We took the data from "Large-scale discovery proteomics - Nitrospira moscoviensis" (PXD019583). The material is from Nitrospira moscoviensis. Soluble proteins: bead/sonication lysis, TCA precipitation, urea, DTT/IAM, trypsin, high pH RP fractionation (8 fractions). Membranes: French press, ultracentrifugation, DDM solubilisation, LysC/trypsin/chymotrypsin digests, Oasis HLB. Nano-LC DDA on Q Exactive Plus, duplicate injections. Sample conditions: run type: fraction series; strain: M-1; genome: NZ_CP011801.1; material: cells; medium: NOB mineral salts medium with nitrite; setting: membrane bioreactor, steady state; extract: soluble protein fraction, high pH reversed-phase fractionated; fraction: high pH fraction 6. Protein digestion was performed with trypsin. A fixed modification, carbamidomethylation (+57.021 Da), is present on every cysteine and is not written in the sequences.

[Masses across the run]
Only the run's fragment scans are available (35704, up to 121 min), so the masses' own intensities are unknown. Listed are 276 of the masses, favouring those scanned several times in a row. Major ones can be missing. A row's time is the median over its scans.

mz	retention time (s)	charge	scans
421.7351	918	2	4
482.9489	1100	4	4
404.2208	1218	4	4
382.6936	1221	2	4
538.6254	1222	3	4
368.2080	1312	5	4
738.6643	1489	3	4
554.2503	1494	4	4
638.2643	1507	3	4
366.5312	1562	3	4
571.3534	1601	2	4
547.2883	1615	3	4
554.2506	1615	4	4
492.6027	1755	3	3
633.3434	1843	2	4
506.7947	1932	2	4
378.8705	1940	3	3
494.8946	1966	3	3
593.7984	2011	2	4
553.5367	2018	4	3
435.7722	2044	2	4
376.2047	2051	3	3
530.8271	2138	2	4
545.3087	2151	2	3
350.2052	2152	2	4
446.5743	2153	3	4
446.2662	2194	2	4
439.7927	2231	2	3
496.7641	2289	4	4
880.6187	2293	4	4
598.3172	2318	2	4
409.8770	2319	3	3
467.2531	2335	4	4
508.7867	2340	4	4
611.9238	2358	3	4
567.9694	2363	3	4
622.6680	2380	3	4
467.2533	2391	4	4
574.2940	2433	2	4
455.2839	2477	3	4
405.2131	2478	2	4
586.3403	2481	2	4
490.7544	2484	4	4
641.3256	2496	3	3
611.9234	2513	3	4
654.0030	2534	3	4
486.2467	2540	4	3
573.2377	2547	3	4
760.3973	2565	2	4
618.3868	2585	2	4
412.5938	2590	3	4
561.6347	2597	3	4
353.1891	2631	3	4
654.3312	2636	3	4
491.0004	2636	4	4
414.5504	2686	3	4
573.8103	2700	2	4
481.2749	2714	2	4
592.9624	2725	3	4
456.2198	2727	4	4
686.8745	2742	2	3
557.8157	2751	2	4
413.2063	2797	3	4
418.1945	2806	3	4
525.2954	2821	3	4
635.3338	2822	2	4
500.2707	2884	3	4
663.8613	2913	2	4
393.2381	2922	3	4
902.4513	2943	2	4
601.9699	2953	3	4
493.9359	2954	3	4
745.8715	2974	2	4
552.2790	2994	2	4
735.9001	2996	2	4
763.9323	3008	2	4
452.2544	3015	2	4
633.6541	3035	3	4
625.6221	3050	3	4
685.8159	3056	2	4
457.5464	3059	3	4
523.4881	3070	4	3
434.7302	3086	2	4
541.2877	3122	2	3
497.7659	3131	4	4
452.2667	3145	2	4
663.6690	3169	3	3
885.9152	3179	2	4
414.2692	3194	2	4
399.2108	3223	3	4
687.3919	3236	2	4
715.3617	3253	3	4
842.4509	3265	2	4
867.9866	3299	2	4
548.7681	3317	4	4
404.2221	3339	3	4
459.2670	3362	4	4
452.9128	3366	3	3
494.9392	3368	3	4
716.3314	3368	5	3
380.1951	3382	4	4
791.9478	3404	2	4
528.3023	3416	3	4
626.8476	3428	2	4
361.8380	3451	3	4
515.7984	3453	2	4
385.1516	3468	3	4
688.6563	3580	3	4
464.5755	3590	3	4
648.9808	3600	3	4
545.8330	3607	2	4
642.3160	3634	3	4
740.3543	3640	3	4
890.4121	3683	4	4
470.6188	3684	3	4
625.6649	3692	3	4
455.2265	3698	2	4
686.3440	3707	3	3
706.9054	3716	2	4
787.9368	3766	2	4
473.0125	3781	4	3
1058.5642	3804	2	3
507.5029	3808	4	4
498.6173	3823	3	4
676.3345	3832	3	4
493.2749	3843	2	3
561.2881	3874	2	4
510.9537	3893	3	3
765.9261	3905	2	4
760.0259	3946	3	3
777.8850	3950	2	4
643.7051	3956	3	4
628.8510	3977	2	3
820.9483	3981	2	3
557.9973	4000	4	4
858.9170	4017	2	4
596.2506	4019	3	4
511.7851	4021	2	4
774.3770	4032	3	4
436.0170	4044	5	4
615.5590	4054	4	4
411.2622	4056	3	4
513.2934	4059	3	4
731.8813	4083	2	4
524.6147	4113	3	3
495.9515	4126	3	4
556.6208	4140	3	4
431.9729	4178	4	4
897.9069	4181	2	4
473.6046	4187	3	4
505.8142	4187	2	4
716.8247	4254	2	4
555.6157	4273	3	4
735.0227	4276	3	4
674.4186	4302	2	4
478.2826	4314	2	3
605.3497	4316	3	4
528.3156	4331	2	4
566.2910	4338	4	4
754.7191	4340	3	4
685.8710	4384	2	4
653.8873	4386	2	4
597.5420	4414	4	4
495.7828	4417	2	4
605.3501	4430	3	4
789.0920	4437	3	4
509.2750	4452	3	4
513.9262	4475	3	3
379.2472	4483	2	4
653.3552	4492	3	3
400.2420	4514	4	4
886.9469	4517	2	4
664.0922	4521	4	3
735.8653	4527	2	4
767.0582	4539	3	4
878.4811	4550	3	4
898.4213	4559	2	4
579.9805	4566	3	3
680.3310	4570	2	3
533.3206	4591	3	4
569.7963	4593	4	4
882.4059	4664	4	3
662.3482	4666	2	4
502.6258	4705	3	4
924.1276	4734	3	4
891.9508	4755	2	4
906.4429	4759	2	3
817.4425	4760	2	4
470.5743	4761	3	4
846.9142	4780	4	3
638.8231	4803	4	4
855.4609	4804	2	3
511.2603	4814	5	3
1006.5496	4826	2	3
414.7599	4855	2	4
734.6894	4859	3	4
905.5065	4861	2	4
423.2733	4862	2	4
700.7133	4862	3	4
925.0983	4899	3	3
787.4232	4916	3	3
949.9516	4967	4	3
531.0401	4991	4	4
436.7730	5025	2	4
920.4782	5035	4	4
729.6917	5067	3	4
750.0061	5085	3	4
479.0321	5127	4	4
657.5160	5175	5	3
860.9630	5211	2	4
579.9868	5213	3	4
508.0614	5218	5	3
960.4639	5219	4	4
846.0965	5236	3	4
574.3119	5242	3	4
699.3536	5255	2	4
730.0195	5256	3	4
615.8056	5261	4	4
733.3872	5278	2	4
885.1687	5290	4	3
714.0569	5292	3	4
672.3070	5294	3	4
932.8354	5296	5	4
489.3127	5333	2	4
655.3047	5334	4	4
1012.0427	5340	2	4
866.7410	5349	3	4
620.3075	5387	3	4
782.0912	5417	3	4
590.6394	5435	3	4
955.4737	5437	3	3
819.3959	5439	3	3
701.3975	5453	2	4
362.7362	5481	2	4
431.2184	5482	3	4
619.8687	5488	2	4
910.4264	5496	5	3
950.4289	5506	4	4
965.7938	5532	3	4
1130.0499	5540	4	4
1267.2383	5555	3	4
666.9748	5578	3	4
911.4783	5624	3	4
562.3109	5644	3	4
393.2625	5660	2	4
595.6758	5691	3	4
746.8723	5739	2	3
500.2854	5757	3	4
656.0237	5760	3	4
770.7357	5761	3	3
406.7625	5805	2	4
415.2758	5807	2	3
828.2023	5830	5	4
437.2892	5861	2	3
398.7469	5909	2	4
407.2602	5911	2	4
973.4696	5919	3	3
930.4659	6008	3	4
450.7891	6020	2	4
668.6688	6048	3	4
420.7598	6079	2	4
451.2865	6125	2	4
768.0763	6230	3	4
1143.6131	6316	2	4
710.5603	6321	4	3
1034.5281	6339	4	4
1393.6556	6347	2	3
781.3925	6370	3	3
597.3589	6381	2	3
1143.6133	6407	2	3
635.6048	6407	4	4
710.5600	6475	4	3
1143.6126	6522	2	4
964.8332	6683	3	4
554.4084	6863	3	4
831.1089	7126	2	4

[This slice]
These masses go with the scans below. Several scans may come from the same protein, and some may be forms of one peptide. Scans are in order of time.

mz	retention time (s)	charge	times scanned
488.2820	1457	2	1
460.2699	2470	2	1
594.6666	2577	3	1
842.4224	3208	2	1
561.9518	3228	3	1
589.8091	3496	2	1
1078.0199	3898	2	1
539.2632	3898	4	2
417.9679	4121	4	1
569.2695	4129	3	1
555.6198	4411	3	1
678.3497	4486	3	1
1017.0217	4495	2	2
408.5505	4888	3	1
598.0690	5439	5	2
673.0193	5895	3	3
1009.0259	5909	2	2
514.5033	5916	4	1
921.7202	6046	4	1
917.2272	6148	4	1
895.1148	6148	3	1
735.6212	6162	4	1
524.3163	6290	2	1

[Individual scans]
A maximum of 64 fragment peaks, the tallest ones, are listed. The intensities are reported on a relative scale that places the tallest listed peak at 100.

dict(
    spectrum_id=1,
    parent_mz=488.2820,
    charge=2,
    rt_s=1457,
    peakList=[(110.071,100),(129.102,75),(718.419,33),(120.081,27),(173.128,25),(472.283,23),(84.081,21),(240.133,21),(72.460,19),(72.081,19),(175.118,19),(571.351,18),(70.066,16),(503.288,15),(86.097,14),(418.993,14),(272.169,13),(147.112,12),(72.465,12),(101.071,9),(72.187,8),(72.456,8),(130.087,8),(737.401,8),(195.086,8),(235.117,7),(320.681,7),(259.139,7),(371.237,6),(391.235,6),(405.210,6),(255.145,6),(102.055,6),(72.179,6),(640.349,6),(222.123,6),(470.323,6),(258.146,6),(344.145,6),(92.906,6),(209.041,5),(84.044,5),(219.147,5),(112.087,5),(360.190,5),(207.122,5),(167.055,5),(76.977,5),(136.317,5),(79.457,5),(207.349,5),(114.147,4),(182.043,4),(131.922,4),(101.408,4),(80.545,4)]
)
Possible peptides:
#1 EKFVTVPR: 99%
Marked peaks:
175.118 y1+
272.169 y2+
371.237 y3+
472.283 y4+
571.351 y5+
718.419 y6+
258.146 b2+
405.210 b3+
255.145 y2-NH3+
240.133 b2-H2O+
102.055 a1+
70.066 imm P
72.081 imm V
84.044 imm E-H2O
84.081 imm K-NH3
112.087 imm R-NH3
120.081 imm F

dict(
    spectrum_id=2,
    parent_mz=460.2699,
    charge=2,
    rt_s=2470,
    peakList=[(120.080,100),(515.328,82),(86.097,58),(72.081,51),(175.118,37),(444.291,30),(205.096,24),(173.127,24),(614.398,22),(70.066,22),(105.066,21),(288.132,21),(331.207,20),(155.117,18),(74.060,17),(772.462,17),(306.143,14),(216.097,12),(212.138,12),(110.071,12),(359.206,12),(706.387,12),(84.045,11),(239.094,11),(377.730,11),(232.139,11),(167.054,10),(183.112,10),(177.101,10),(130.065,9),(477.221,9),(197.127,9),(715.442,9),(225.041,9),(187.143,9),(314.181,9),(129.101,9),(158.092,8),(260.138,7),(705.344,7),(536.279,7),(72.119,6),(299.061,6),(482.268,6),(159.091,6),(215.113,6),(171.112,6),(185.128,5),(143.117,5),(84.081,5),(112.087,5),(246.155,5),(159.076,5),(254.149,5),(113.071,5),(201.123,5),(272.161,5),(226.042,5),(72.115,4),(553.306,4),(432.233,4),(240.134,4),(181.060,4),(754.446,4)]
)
Possible peptides:
#1 FGTVAIVGR: 99%
Marked peaks:
175.118 y1+
232.139 y2+
331.207 y3+
444.291 y4+
515.328 y5+
614.398 y6+
715.442 y7+
772.462 y8+
205.096 b2+
306.143 b3+
158.092 y1-NH3+
215.113 y2-NH3+
314.181 y3-NH3+
754.446 y8-H2O+
377.730 y8-H2O++
288.132 b3-H2O+
177.101 a2+
143.117 VA-CO internal
159.076 GT internal
171.112 VA internal
173.127 TV-CO internal
183.112 TV-H2O internal
185.128 AI internal
201.123 TV internal
254.149 TVA-H2O internal
272.161 TVA internal
72.081 imm V
74.060 imm T
86.097 imm L/I
112.087 imm R-NH3
120.080 imm F

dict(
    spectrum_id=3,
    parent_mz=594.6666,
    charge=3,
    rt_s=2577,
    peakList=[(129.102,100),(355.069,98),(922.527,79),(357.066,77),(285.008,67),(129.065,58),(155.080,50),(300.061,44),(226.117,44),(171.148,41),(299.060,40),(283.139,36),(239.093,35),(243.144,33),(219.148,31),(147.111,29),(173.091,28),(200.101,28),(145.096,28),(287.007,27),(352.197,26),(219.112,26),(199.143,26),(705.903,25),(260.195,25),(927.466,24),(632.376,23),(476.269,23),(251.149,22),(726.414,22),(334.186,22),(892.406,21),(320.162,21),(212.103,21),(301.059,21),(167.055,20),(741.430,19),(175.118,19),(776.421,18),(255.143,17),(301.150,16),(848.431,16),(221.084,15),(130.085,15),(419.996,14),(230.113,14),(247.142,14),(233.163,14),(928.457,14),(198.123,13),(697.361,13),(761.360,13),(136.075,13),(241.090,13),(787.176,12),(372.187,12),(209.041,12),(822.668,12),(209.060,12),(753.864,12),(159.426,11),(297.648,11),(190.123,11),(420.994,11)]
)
Possible peptides:
#1 AGATAFVNKPVHLSELK: 99%
Marked peaks:
147.111 y1+
260.195 y2+
476.269 y4+
726.414 y6+
922.527 y8+
632.376 y11++
705.903 y12++
741.430 y13++
129.065 b2+
200.101 b3+
301.150 b4+
372.187 b5+
129.102 y1-H2O+
130.085 y1-NH3+
283.139 b4-H2O+
212.103 GAT-H2O internal
230.113 GAT internal
334.186 PVH internal

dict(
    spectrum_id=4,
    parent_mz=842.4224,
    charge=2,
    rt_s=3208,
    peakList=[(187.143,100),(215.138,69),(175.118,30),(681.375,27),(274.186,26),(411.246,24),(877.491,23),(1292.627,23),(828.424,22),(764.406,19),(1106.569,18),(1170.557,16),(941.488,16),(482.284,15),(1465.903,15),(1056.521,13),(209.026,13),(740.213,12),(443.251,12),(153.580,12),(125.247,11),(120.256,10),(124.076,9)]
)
Possible peptides:
#1 TLLDANDLM(ox)AQAHVR: 99%
Marked peaks:
175.118 y1+
274.186 y2+
411.246 y3+
482.284 y4+
681.375 y6+
828.424 y7+
941.488 y8+
1056.521 y9+
1170.557 y10+
215.138 b2+
443.251 b4+
877.491 y8-CH4SO+
1106.569 y10-CH4SO+
1292.627 y12-CH4SO+
187.143 a2+

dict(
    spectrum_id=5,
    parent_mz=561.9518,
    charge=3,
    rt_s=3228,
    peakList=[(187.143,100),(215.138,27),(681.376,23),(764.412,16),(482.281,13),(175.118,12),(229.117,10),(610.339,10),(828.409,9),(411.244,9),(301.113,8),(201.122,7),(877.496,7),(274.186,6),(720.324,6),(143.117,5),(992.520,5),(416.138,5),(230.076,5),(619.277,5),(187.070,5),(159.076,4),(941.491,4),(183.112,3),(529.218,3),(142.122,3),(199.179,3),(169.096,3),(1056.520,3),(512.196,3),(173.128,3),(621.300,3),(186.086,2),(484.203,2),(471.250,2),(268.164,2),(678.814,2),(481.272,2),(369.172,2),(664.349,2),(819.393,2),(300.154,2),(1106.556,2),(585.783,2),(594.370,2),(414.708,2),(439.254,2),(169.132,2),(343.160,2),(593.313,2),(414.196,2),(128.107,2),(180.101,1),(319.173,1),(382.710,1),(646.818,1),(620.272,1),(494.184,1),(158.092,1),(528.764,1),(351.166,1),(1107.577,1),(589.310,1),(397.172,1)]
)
The same neutral mass as scan 4, in a different charge state and at about the same time. Recurring here: scan 4's y1+, y2+, y3+, y4+, y6+, y7+, y8+ and y9+.
Possible peptides:
#1 TLLDANDLM(ox)AQAHVR: 99%
Marked peaks:
175.118 y1+
274.186 y2+
411.244 y3+
482.281 y4+
610.339 y5+
681.376 y6+
828.409 y7+
414.708 y7++
941.491 y8+
471.250 y8++
1056.520 y9+
528.764 y9++
585.783 y10++
621.300 y11++
678.814 y12++
215.138 b2+
158.092 y1-NH3+
593.313 y5-NH3+
664.349 y6-NH3+
764.412 y7-CH4SO+
382.710 y7-CH4SO++
877.496 y8-CH4SO+
439.254 y8-CH4SO++
992.520 y9-CH4SO+
1106.556 y10-CH4SO+
646.818 y12-CH4SO++
187.143 a2+
159.076 DA-CO internal
186.086 AN internal
187.070 DA internal
201.122 LD-CO internal
229.117 LD internal
230.076 ND internal
300.154 LDA internal
301.113 DAN internal
343.160 NDL internal
414.196 LDAN internal
416.138 DAND internal

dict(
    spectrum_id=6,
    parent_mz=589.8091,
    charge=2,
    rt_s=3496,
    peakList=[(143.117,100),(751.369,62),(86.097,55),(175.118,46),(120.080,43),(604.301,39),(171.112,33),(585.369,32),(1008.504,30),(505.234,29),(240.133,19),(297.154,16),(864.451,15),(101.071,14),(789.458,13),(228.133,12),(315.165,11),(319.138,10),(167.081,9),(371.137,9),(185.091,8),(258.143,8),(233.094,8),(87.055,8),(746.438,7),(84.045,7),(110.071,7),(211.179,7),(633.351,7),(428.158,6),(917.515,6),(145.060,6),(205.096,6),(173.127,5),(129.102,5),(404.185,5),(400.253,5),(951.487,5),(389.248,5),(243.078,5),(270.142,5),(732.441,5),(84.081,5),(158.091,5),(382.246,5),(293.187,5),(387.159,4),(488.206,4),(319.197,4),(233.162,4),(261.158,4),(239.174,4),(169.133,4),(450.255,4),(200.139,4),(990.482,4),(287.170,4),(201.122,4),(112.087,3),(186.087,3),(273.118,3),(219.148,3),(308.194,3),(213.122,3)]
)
Possible peptides:
#1 GIGSLFVTNDR: 99%
Marked peaks:
175.118 y1+
404.185 y3+
505.234 y4+
604.301 y5+
751.369 y6+
864.451 y7+
951.487 y8+
1008.504 y9+
171.112 b2+
228.133 b3+
315.165 b4+
158.091 y1-NH3+
273.118 y2-NH3+
387.159 y3-NH3+
488.206 y4-NH3+
297.154 b4-H2O+
143.117 a2+
200.139 a3+
287.170 a4+
145.060 GS internal
173.127 SL-CO internal
201.122 SL internal
233.162 LF-CO internal
240.133 IGS-H2O internal
258.143 IGS internal
261.158 LF internal
86.097 imm L/I
87.055 imm N
112.087 imm R-NH3
120.080 imm F

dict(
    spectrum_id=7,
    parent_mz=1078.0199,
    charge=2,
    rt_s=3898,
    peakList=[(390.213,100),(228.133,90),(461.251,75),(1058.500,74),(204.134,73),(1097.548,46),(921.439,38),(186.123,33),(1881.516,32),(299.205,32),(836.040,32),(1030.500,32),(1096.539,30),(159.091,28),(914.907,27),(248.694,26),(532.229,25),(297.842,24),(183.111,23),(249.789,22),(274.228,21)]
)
Possible peptides:
#1 VGAVAEAEGHHPDFYLAWGK as its M+1 isotope: 90%
Marked peaks:
204.134 y2+
390.213 y3+
461.251 y4+
1096.539 y9+
228.133 b3+
921.439 b10+
1058.500 b11+
186.123 y2-H2O+
1030.500 a11+
159.091 imm W
1097.548 y9+ iso1

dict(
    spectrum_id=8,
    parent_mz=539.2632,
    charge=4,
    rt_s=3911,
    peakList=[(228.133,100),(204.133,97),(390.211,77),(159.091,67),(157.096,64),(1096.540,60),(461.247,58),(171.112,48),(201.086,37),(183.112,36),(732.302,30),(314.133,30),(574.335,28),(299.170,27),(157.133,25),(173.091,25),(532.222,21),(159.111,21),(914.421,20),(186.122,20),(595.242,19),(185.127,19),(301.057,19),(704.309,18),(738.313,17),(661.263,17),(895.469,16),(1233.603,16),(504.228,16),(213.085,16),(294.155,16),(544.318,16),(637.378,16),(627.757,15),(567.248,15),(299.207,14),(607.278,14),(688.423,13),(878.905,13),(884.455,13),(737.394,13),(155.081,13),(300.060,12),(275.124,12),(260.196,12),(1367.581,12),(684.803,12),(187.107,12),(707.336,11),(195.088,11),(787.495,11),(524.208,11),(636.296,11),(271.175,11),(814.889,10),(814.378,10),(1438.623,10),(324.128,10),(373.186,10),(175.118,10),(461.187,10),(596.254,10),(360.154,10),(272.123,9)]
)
Possible peptides:
#1 VGAVAEAEGHHPDFYLAWGK: 99%
Marked peaks:
204.133 y2+
390.211 y3+
461.247 y4+
574.335 y5+
737.394 y6+
884.455 y7+
1096.540 y9+
1233.603 y10+
814.378 y14++
878.905 y15++
914.421 y16++
157.096 b2+
228.133 b3+
186.122 y2-H2O+
187.107 y2-NH3+
373.186 y3-NH3+
157.133 LA-CO internal
171.112 AV internal
173.091 AE-CO internal
185.127 LA internal
195.088 GH internal
201.086 AE internal
213.085 PD internal
272.123 AEA internal
275.124 HH internal
299.170 GAVA internal
324.128 EGH internal
360.154 PDF internal
461.187 EGHH internal
636.296 PDFYL internal
707.336 PDFYLA internal
159.091 imm W

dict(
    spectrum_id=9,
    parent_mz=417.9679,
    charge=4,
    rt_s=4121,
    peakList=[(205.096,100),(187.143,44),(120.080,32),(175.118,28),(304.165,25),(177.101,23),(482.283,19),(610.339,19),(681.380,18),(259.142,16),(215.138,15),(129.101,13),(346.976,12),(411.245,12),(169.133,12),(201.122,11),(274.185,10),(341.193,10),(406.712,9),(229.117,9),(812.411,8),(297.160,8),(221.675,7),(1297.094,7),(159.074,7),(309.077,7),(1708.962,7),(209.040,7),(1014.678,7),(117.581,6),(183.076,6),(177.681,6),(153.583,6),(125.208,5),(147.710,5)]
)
Possible peptides:
#1 TLLDANDLMAQAHVR as its M+1 isotope: 99%
Marked peaks:
175.118 y1+
274.185 y2+
411.245 y3+
482.283 y4+
610.339 y5+
681.380 y6+
341.193 y6++
812.411 y7+
406.712 y7++
215.138 b2+
297.160 y5-NH3++
187.143 a2+

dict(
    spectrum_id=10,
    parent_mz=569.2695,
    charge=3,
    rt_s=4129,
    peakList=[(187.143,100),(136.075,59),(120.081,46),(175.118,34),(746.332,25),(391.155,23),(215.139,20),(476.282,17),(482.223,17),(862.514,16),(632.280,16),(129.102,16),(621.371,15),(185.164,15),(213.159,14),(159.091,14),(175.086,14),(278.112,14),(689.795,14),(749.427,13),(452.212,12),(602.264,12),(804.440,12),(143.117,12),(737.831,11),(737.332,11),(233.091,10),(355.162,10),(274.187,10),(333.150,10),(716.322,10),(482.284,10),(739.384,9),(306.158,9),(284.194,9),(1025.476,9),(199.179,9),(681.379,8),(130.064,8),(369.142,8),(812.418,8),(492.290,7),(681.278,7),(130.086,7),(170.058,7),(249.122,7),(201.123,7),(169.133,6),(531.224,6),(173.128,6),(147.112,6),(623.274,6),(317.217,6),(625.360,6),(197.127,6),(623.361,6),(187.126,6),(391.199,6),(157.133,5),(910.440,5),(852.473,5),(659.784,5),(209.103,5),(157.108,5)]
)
Against scan 5, this peptide measures about 21.95 Da heavier. Recurring here: that scan's b2+, y1+, y2+, y4+ and y6+. Moved by the same mass, divided by the ion's charge: scan 5's y11++ to 632.280, y12++ to 689.795.
Possible peptides:
#1 TLLDANDLMAQAHVR with a calcium ion in place of two protons (+37.947 Da) (unlocalised): 90%
Marked peaks:
175.118 y1+
274.187 y2+
482.284 y4+
681.379 y6+
812.418 y7+
632.280 y11++
689.795 y12++
746.332 y13++
215.139 b2+
157.108 y1-H2O+
531.224 y9-NH3++
623.274 y11-H2O++
681.278 y12-NH3++
737.332 y13-H2O++
737.831 y13-NH3++
197.127 b2-H2O+
187.143 a2+

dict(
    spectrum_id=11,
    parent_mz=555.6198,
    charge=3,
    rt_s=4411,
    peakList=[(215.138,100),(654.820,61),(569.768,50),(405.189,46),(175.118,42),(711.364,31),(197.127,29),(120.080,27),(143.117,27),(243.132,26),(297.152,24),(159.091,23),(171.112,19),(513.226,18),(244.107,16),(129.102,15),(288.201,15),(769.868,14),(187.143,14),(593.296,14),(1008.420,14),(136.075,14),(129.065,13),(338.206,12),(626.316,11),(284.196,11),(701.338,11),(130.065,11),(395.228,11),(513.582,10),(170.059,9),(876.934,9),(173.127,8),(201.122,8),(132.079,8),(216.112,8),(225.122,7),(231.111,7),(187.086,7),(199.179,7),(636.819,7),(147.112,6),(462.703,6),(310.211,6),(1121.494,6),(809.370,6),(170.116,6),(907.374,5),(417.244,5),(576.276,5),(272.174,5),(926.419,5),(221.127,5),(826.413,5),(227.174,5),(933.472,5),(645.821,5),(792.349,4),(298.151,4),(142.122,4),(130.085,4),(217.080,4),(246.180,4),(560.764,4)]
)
Possible peptides:
#1 EIIGILTDTDMMRR as its M+1 isotope: 99%
Marked peaks:
175.118 y1+
593.296 y4+
297.152 y4++
809.370 y6+
405.189 y6++
462.703 y7++
513.226 y8++
569.768 y9++
626.316 y10++
654.820 y11++
711.364 y12++
243.132 b2+
576.276 y4-NH3+
792.349 y6-NH3+
907.374 y7-NH3+
1008.420 y8-NH3+
1121.494 y9-NH3+
560.764 y9-H2O++
645.821 y11-H2O++
225.122 b2-H2O+
338.206 b3-H2O+
395.228 b4-H2O+
215.138 a2+
143.117 IG-CO internal
171.112 IG internal
199.179 II-CO internal
217.080 TD internal
227.174 II internal
284.196 IIG internal

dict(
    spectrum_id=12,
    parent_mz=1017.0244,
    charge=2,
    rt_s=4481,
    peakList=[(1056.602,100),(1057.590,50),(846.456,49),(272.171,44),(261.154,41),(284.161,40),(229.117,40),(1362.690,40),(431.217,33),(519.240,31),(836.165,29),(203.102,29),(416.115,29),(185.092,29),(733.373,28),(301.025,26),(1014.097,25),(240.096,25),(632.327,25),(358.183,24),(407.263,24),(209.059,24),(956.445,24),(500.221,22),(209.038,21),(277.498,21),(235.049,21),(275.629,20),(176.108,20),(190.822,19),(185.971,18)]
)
Possible peptides:
#1 TTVEQIM(ox)SAPILTIEENK: 90%
Marked peaks:
261.154 y2+
519.240 y4+
632.327 y5+
733.373 y6+
846.456 y7+
1056.602 y9+
203.102 b2+
431.217 b4+
185.092 b2-H2O+
284.161 b3-H2O+
229.117 VE internal

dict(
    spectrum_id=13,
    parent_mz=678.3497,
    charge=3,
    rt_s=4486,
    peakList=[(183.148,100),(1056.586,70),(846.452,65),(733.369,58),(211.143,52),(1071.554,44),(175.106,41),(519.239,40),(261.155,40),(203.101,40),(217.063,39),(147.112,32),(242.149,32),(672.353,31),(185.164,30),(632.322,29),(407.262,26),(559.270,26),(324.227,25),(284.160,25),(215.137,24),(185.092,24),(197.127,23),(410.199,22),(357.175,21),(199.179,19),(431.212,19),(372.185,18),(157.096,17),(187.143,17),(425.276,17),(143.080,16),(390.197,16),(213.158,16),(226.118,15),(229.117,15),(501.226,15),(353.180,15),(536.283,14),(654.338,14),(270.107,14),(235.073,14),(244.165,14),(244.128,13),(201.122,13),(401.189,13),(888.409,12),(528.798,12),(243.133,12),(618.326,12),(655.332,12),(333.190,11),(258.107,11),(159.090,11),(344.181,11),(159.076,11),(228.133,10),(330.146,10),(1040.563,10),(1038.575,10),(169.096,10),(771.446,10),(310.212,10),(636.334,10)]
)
The same neutral mass as scan 12, in a different charge state and at about the same time. Shared peaks include that scan's b2+, b4+, y2+, y4+, y5+, y6+, y7+ and y9+.
Possible peptides:
#1 TTVEQIM(ox)SAPILTIEENK: 99%
Marked peaks:
147.112 y1+
261.155 y2+
390.197 y3+
519.239 y4+
632.322 y5+
733.369 y6+
846.452 y7+
1056.586 y9+
528.798 y9++
203.101 b2+
431.212 b4+
559.270 b5+
672.353 b6+
244.128 y2-NH3+
372.185 y3-H2O+
501.226 y4-H2O+
1038.575 y9-H2O+
185.092 b2-H2O+
284.160 b3-H2O+
654.338 b6-H2O+
655.332 b6-NH3+
888.409 b8-H2O+
175.106 a2+
159.076 SA internal
169.096 AP internal
183.148 PI-CO internal
187.143 LT-CO internal
197.127 LT-H2O internal
201.122 TV internal
211.143 PI internal
215.137 LT internal
217.063 M(ox)S-H2O internal
229.117 VE internal
235.073 M(ox)S internal
242.149 QI internal
243.133 IE internal
258.107 EQ internal
324.227 PIL internal
344.181 TIE internal
357.175 VEQ internal
425.276 PILT internal

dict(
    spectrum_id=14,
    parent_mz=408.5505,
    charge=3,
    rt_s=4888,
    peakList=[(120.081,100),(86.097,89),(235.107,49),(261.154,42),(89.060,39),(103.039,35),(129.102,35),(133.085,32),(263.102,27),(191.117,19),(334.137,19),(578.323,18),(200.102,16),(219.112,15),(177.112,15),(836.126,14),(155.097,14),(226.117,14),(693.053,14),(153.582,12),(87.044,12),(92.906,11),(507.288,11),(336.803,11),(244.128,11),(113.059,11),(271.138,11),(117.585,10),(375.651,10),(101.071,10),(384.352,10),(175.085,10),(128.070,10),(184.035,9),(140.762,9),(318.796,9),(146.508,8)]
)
Possible peptides:
#1 DFAQALAFVNK: 99%
Marked peaks:
261.154 y2+
507.288 y4+
578.323 y5+
263.102 b2+
334.137 b3+
129.102 y1-H2O+
244.128 y2-NH3+
235.107 a2+
191.117 FA-CO internal
200.102 AQ internal
219.112 FA internal
271.138 AQA internal
86.097 imm L/I
101.071 imm Q
120.081 imm F

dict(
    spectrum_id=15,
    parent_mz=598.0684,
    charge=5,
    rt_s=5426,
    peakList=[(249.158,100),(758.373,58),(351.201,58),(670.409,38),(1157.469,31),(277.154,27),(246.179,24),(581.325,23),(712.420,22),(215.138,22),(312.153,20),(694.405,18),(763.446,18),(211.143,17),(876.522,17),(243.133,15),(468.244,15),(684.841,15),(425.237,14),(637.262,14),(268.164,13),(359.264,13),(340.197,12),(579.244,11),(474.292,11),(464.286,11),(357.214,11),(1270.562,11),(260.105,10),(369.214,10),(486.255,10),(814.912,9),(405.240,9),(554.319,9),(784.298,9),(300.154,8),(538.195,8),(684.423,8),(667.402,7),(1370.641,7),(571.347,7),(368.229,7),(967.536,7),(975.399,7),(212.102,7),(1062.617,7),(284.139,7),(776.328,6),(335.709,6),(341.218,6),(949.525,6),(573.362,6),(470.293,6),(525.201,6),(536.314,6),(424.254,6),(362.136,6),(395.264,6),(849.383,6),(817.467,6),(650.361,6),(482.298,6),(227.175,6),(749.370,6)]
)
Possible peptides: unknown

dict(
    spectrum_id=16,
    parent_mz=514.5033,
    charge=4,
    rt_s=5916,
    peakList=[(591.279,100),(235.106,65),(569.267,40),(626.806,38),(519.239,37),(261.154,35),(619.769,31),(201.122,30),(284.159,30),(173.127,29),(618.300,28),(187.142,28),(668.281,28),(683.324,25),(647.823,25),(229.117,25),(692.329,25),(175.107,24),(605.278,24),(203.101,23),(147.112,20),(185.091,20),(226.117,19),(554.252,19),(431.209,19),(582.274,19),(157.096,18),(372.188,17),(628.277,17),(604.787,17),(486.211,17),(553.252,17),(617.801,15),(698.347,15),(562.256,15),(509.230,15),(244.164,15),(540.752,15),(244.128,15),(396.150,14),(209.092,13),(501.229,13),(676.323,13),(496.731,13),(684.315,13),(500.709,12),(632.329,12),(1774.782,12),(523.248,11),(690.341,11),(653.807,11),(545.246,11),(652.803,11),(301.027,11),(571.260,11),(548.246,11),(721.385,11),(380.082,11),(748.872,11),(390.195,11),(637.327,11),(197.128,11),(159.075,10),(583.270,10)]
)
Possible peptides: unknown

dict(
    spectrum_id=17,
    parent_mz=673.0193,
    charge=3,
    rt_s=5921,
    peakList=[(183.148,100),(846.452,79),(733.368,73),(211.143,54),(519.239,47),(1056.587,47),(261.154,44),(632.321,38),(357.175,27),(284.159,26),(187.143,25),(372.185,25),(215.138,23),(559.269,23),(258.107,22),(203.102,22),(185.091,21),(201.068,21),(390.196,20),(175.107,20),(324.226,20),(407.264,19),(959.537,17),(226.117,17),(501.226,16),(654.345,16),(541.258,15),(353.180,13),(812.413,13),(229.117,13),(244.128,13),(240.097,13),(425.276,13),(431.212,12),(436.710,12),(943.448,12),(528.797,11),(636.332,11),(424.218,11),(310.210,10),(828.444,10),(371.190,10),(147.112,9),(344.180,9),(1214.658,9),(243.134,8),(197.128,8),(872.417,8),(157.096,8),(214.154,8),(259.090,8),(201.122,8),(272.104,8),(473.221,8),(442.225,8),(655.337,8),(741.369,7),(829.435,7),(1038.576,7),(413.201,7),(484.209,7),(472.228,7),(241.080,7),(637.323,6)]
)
Compared with scan 13, this peptide measures about 15.99 Da lighter. The peaks in common include that scan's y2+, y3+, y4+, y5+, y6+, y7+, y9+ and y9++.
Possible peptides:
#1 TTVEQIMSAPILTIEENK: 99%
Marked peaks:
147.112 y1+
261.154 y2+
390.196 y3+
519.239 y4+
632.321 y5+
733.368 y6+
846.452 y7+
959.537 y8+
1056.587 y9+
528.797 y9++
1214.658 y11+
203.102 b2+
431.212 b4+
559.269 b5+
244.128 y2-NH3+
372.185 y3-H2O+
501.226 y4-H2O+
828.444 y7-H2O+
1038.576 y9-H2O+
185.091 b2-H2O+
284.159 b3-H2O+
413.201 b4-H2O+
541.258 b5-H2O+
654.345 b6-H2O+
872.417 b8-H2O+
943.448 b9-H2O+
175.107 a2+
183.148 PI-CO internal
187.143 LT-CO internal
197.128 LT-H2O internal
201.122 TV internal
211.143 PI internal
215.138 LT internal
229.117 VE internal
240.097 EQ-H2O internal
241.080 EE-H2O internal
243.134 IE internal
258.107 EQ internal
259.090 EE internal
324.226 PIL internal
344.180 TIE internal
353.180 EQI-H2O internal
357.175 VEQ internal
371.190 EQI internal
425.276 PILT internal
473.221 TIEE internal

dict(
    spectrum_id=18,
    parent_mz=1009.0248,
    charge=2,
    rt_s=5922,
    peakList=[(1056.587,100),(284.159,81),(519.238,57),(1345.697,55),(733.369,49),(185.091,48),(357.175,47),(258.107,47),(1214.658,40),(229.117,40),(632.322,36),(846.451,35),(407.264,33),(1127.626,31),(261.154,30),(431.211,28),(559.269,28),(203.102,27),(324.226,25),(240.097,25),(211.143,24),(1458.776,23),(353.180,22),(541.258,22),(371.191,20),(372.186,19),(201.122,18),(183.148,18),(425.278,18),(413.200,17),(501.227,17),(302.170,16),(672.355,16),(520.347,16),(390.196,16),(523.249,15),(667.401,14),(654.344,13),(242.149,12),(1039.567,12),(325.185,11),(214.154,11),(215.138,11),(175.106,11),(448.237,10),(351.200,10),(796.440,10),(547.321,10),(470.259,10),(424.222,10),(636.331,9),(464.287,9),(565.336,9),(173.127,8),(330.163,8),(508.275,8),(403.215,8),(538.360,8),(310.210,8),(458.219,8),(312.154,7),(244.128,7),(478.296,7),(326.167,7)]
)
Same neutral mass as scan 17, in a different charge state and at about the same time. Shared peaks include that scan's y2+, y3+, y4+, y5+, y6+, y7+, y9+ and y11+.
Possible peptides:
#1 TTVEQIMSAPILTIEENK: 99%
Marked peaks:
261.154 y2+
390.196 y3+
519.238 y4+
632.322 y5+
733.369 y6+
846.451 y7+
1056.587 y9+
1127.626 y10+
1214.658 y11+
1345.697 y12+
1458.776 y13+
203.102 b2+
302.170 b3+
431.211 b4+
559.269 b5+
672.355 b6+
244.128 y2-NH3+
372.186 y3-H2O+
501.227 y4-H2O+
1039.567 y9-NH3+
185.091 b2-H2O+
284.159 b3-H2O+
413.200 b4-H2O+
541.258 b5-H2O+
654.344 b6-H2O+
175.106 a2+
403.215 a4+
173.127 TV-CO internal
183.148 PI-CO internal
201.122 TV internal
211.143 PI internal
214.154 QI-CO internal
215.138 LT internal
229.117 VE internal
240.097 EQ-H2O internal
242.149 QI internal
258.107 EQ internal
312.154 TVE-H2O internal
324.226 PIL internal
330.163 TVE internal
353.180 EQI-H2O internal
357.175 VEQ internal
371.191 EQI internal
458.219 TVEQ internal
470.259 VEQI internal
538.360 PILTI internal
667.401 PILTIE internal

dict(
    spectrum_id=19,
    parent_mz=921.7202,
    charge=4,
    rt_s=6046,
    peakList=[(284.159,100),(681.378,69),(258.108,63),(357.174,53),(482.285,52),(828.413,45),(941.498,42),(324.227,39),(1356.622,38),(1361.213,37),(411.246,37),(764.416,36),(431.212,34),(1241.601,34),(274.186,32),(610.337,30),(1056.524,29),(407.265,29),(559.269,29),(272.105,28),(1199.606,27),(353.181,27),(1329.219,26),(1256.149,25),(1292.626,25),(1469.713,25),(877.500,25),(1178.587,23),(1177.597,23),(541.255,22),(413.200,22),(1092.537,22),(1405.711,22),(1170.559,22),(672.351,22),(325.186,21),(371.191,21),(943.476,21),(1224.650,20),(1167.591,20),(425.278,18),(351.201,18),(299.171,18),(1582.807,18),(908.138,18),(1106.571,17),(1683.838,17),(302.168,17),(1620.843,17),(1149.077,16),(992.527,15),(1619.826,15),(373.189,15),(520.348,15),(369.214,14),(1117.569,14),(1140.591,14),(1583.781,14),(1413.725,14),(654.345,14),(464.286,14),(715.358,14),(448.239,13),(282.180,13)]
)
Possible peptides:
#1 TTVEQIMSAPILTIEENKTLLDANDLM(ox)AQAHVR as its M+2 isotope: 99%
Marked peaks:
274.186 y2+
411.246 y3+
482.285 y4+
610.337 y5+
681.378 y6+
828.413 y7+
941.498 y8+
1056.524 y9+
1170.559 y10+
1241.601 y11+
1356.622 y12+
1469.713 y13+
1582.807 y14+
1683.838 y15+
1092.537 y19++
1149.077 y20++
1199.606 y21++
1256.149 y22++
1361.213 y24++
302.168 b3+
431.212 b4+
559.269 b5+
672.351 b6+
764.416 y7-CH4SO+
877.500 y8-CH4SO+
992.527 y9-CH4SO+
1106.571 y10-CH4SO+
1177.597 y11-CH4SO+
1292.626 y12-CH4SO+
1405.711 y13-CH4SO+
1329.219 y24-CH4SO++
284.159 b3-H2O+
413.200 b4-H2O+
541.255 b5-H2O+
654.345 b6-H2O+
258.108 EQ internal
282.180 API internal
324.227 PIL internal
353.181 EQI-H2O internal
357.174 VEQ internal
369.214 SAPI internal
371.191 EQI internal
373.189 QIM internal
425.278 PILT internal

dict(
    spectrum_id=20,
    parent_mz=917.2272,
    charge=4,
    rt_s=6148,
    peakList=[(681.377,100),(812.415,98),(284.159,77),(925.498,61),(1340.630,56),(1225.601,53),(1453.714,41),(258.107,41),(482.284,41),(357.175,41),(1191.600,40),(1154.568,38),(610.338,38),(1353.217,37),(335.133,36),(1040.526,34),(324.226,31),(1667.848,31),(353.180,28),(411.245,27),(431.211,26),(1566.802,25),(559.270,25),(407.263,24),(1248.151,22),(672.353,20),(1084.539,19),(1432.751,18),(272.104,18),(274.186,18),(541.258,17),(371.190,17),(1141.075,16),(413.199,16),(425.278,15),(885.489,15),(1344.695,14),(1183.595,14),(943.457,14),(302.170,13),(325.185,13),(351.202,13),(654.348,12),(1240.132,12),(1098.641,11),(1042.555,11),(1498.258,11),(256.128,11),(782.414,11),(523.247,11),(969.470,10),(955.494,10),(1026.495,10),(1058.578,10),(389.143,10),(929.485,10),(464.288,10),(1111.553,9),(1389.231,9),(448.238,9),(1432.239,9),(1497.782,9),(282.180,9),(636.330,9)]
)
Compared with scan 17, this peptide measures about 1648.84 Da heavier. Recurring here: that scan's b4+ and b5+. Shifted by that mass, divided by the ion's charge: that scan's y9++ to 1353.217 (y24++ here).
Possible peptides:
#1 TTVEQIMSAPILTIEENKTLLDANDLMAQAHVR: 99%
Marked peaks:
274.186 y2+
411.245 y3+
482.284 y4+
610.338 y5+
681.377 y6+
812.415 y7+
925.498 y8+
1040.526 y9+
1154.568 y10+
1225.601 y11+
1340.630 y12+
1453.714 y13+
1566.802 y14+
1667.848 y15+
955.494 y17++
1084.539 y19++
1141.075 y20++
1191.600 y21++
1248.151 y22++
1353.217 y24++
1432.239 y26++
302.170 b3+
431.211 b4+
559.270 b5+
672.353 b6+
1344.695 y24-NH3++
284.159 b3-H2O+
413.199 b4-H2O+
541.258 b5-H2O+
654.348 b6-H2O+
943.457 b9-H2O+
256.128 SAP internal
258.107 EQ internal
282.180 API internal
324.226 PIL internal
353.180 EQI-H2O internal
357.175 VEQ internal
371.190 EQI internal
1432.751 y26++ iso1

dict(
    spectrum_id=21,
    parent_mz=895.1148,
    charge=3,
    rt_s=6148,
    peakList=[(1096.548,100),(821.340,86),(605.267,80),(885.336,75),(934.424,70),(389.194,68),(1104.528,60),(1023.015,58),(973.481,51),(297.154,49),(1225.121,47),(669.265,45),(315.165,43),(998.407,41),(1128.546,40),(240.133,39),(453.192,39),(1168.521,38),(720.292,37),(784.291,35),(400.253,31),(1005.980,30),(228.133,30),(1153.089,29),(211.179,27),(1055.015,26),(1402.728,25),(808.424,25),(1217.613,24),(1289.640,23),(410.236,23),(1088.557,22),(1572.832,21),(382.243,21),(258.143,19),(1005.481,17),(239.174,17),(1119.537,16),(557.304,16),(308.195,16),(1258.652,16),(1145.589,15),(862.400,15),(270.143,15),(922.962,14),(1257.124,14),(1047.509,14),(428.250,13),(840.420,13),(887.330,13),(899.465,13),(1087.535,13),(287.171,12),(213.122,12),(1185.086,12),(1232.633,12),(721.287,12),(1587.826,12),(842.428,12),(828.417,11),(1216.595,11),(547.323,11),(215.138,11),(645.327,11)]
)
Possible peptides:
#1 GIGSLFVTNDREIIGILTDTDM(ox)MR: 50%
#2 GIGSLFVTNDREIIGILTDTDMM(ox)R: 45%
Marked peaks, taking the likeliest candidate:
453.192 y3+
669.265 y5+
784.291 y6+
885.336 y7+
1168.521 y10+
840.420 y14++
1005.481 y17++
1055.015 y18++
1128.546 y19++
1185.086 y20++
1257.124 y22++
228.133 b3+
315.165 b4+
428.250 b5+
1289.640 b12+
645.327 b12++
1402.728 b13+
1572.832 b15+
389.194 y3-CH4SO+
605.267 y5-CH4SO+
720.292 y6-CH4SO+
821.340 y7-CH4SO+
934.424 y8-CH4SO+
1047.509 y9-CH4SO+
1104.528 y10-CH4SO+
1217.613 y11-CH4SO+
808.424 y14-CH4SO++
973.481 y17-CH4SO++
1023.015 y18-CH4SO++
1096.548 y19-CH4SO++
1119.537 y19-H2O++
1153.089 y20-CH4SO++
1225.121 y22-CH4SO++
297.154 b4-H2O+
410.236 b5-H2O+
557.304 b6-H2O+
287.171 a4+
400.253 a5+
240.133 IGS-H2O internal
258.143 IGS internal
1005.980 y17++ iso1

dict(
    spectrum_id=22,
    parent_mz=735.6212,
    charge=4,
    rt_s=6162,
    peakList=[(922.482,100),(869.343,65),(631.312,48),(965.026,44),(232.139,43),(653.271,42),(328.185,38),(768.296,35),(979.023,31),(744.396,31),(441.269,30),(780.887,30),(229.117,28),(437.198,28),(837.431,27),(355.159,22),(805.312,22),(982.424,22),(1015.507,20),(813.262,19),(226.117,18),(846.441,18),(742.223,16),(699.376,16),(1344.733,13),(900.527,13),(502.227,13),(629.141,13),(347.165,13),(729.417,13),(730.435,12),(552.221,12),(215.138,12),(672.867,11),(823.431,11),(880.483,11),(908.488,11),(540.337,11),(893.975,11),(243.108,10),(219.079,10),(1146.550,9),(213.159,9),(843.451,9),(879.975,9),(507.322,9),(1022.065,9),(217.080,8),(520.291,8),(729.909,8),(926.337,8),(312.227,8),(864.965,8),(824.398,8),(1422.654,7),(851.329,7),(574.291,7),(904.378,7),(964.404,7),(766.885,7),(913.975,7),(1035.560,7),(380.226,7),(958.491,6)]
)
Possible peptides:
#1 DRGIGSLFVTNDREIIGILTDTDMMR as its M+1 isotope: 90%
Marked peaks:
437.198 y3+
552.221 y4+
653.271 y5+
768.296 y6+
869.343 y7+
982.424 y8+
699.376 b7+
846.441 b8+
780.887 b14++
837.431 b15++
893.975 b16++
922.482 b17++
979.023 b18++
1035.560 b19++
851.329 y7-H2O+
913.975 b17-NH3++
215.138 LT internal
217.080 TD internal

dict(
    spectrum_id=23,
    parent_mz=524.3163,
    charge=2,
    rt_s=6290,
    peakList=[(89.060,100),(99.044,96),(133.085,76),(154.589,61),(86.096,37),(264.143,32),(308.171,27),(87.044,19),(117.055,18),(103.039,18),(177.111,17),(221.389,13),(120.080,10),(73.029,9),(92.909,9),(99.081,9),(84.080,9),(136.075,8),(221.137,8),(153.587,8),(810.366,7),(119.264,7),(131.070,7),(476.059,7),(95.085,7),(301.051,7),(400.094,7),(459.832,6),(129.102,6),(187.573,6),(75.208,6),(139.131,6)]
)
Possible peptides:
#1 KFGTVAIVGR: 60%
Marked peaks:
84.080 imm K-NH3
86.096 imm L/I
120.080 imm F

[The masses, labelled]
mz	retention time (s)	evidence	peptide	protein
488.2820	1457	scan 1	EKFVTVPR	CBS domain-containing protein (A0A0K2GB69)
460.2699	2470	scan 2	FGTVAIVGR	era
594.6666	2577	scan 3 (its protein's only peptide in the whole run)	AGATAFVNKPVHLSELK	Putative Response regulator, CheY-like (A0A0K2GHN0) (rests on one peptide)
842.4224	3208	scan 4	TLLDANDLM(ox)AQAHVR	CBS domain-containing protein (A0A0K2GB69)
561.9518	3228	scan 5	TLLDANDLM(ox)AQAHVR	CBS domain-containing protein (A0A0K2GB69)
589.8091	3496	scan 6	GIGSLFVTNDR	CBS domain-containing protein (A0A0K2GB69)
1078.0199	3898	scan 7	VGAVAEAEGHHPDFYLAWGK as its M+1 isotope	Putative pterin-4-alpha-carbinolamine dehydratase (A0A0K2G692)
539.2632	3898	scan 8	VGAVAEAEGHHPDFYLAWGK	Putative pterin-4-alpha-carbinolamine dehydratase (A0A0K2G692)
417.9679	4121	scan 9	TLLDANDLMAQAHVR as its M+1 isotope	CBS domain-containing protein (A0A0K2GB69)
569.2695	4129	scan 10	TLLDANDLMAQAHVR + a calcium ion in place of two protons (+37.947 Da) (site open)	CBS domain-containing protein (A0A0K2GB69)
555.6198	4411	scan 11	EIIGILTDTDMMRR as its M+1 isotope	CBS domain-containing protein (A0A0K2GB69)
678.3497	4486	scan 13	TTVEQIM(ox)SAPILTIEENK	CBS domain-containing protein (A0A0K2GB69)
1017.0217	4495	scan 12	TTVEQIM(ox)SAPILTIEENK	CBS domain-containing protein (A0A0K2GB69)
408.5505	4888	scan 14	DFAQALAFVNK	Putative pterin-4-alpha-carbinolamine dehydratase (A0A0K2G692)
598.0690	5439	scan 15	unassigned	-
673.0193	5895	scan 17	TTVEQIMSAPILTIEENK	CBS domain-containing protein (A0A0K2GB69)
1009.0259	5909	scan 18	TTVEQIMSAPILTIEENK	CBS domain-containing protein (A0A0K2GB69)
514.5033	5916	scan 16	unassigned	-
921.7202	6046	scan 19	TTVEQIMSAPILTIEENKTLLDANDLM(ox)AQAHVR as its M+2 isotope	CBS domain-containing protein (A0A0K2GB69)
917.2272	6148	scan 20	TTVEQIMSAPILTIEENKTLLDANDLMAQAHVR	CBS domain-containing protein (A0A0K2GB69)
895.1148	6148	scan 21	GIGSLFVTNDREIIGILTDTDM(ox)MR (site uncertain)	CBS domain-containing protein (A0A0K2GB69)
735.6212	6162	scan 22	DRGIGSLFVTNDREIIGILTDTDMMR as its M+1 isotope	CBS domain-containing protein (A0A0K2GB69)
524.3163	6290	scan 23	KFGTVAIVGR (uncertain)	era, if the peptide is right

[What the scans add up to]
- Scans 1, 4, 5, 6, 9, 10, 11, 12, 13, 17, 18, 19, 20, 21 and 22: 8 peptides of CBS domain-containing protein (NITMOv2_1775, A0A0K2GB69). These scans cover residues 12-19, 32-58 and 69-101 of its 130 residues.
- Scans 7, 8 and 14: 2 peptides of Putative pterin-4-alpha-carbinolamine dehydratase (NITMOv2_0037, A0A0K2G692). These scans cover residues 50-80 of its 116 residues.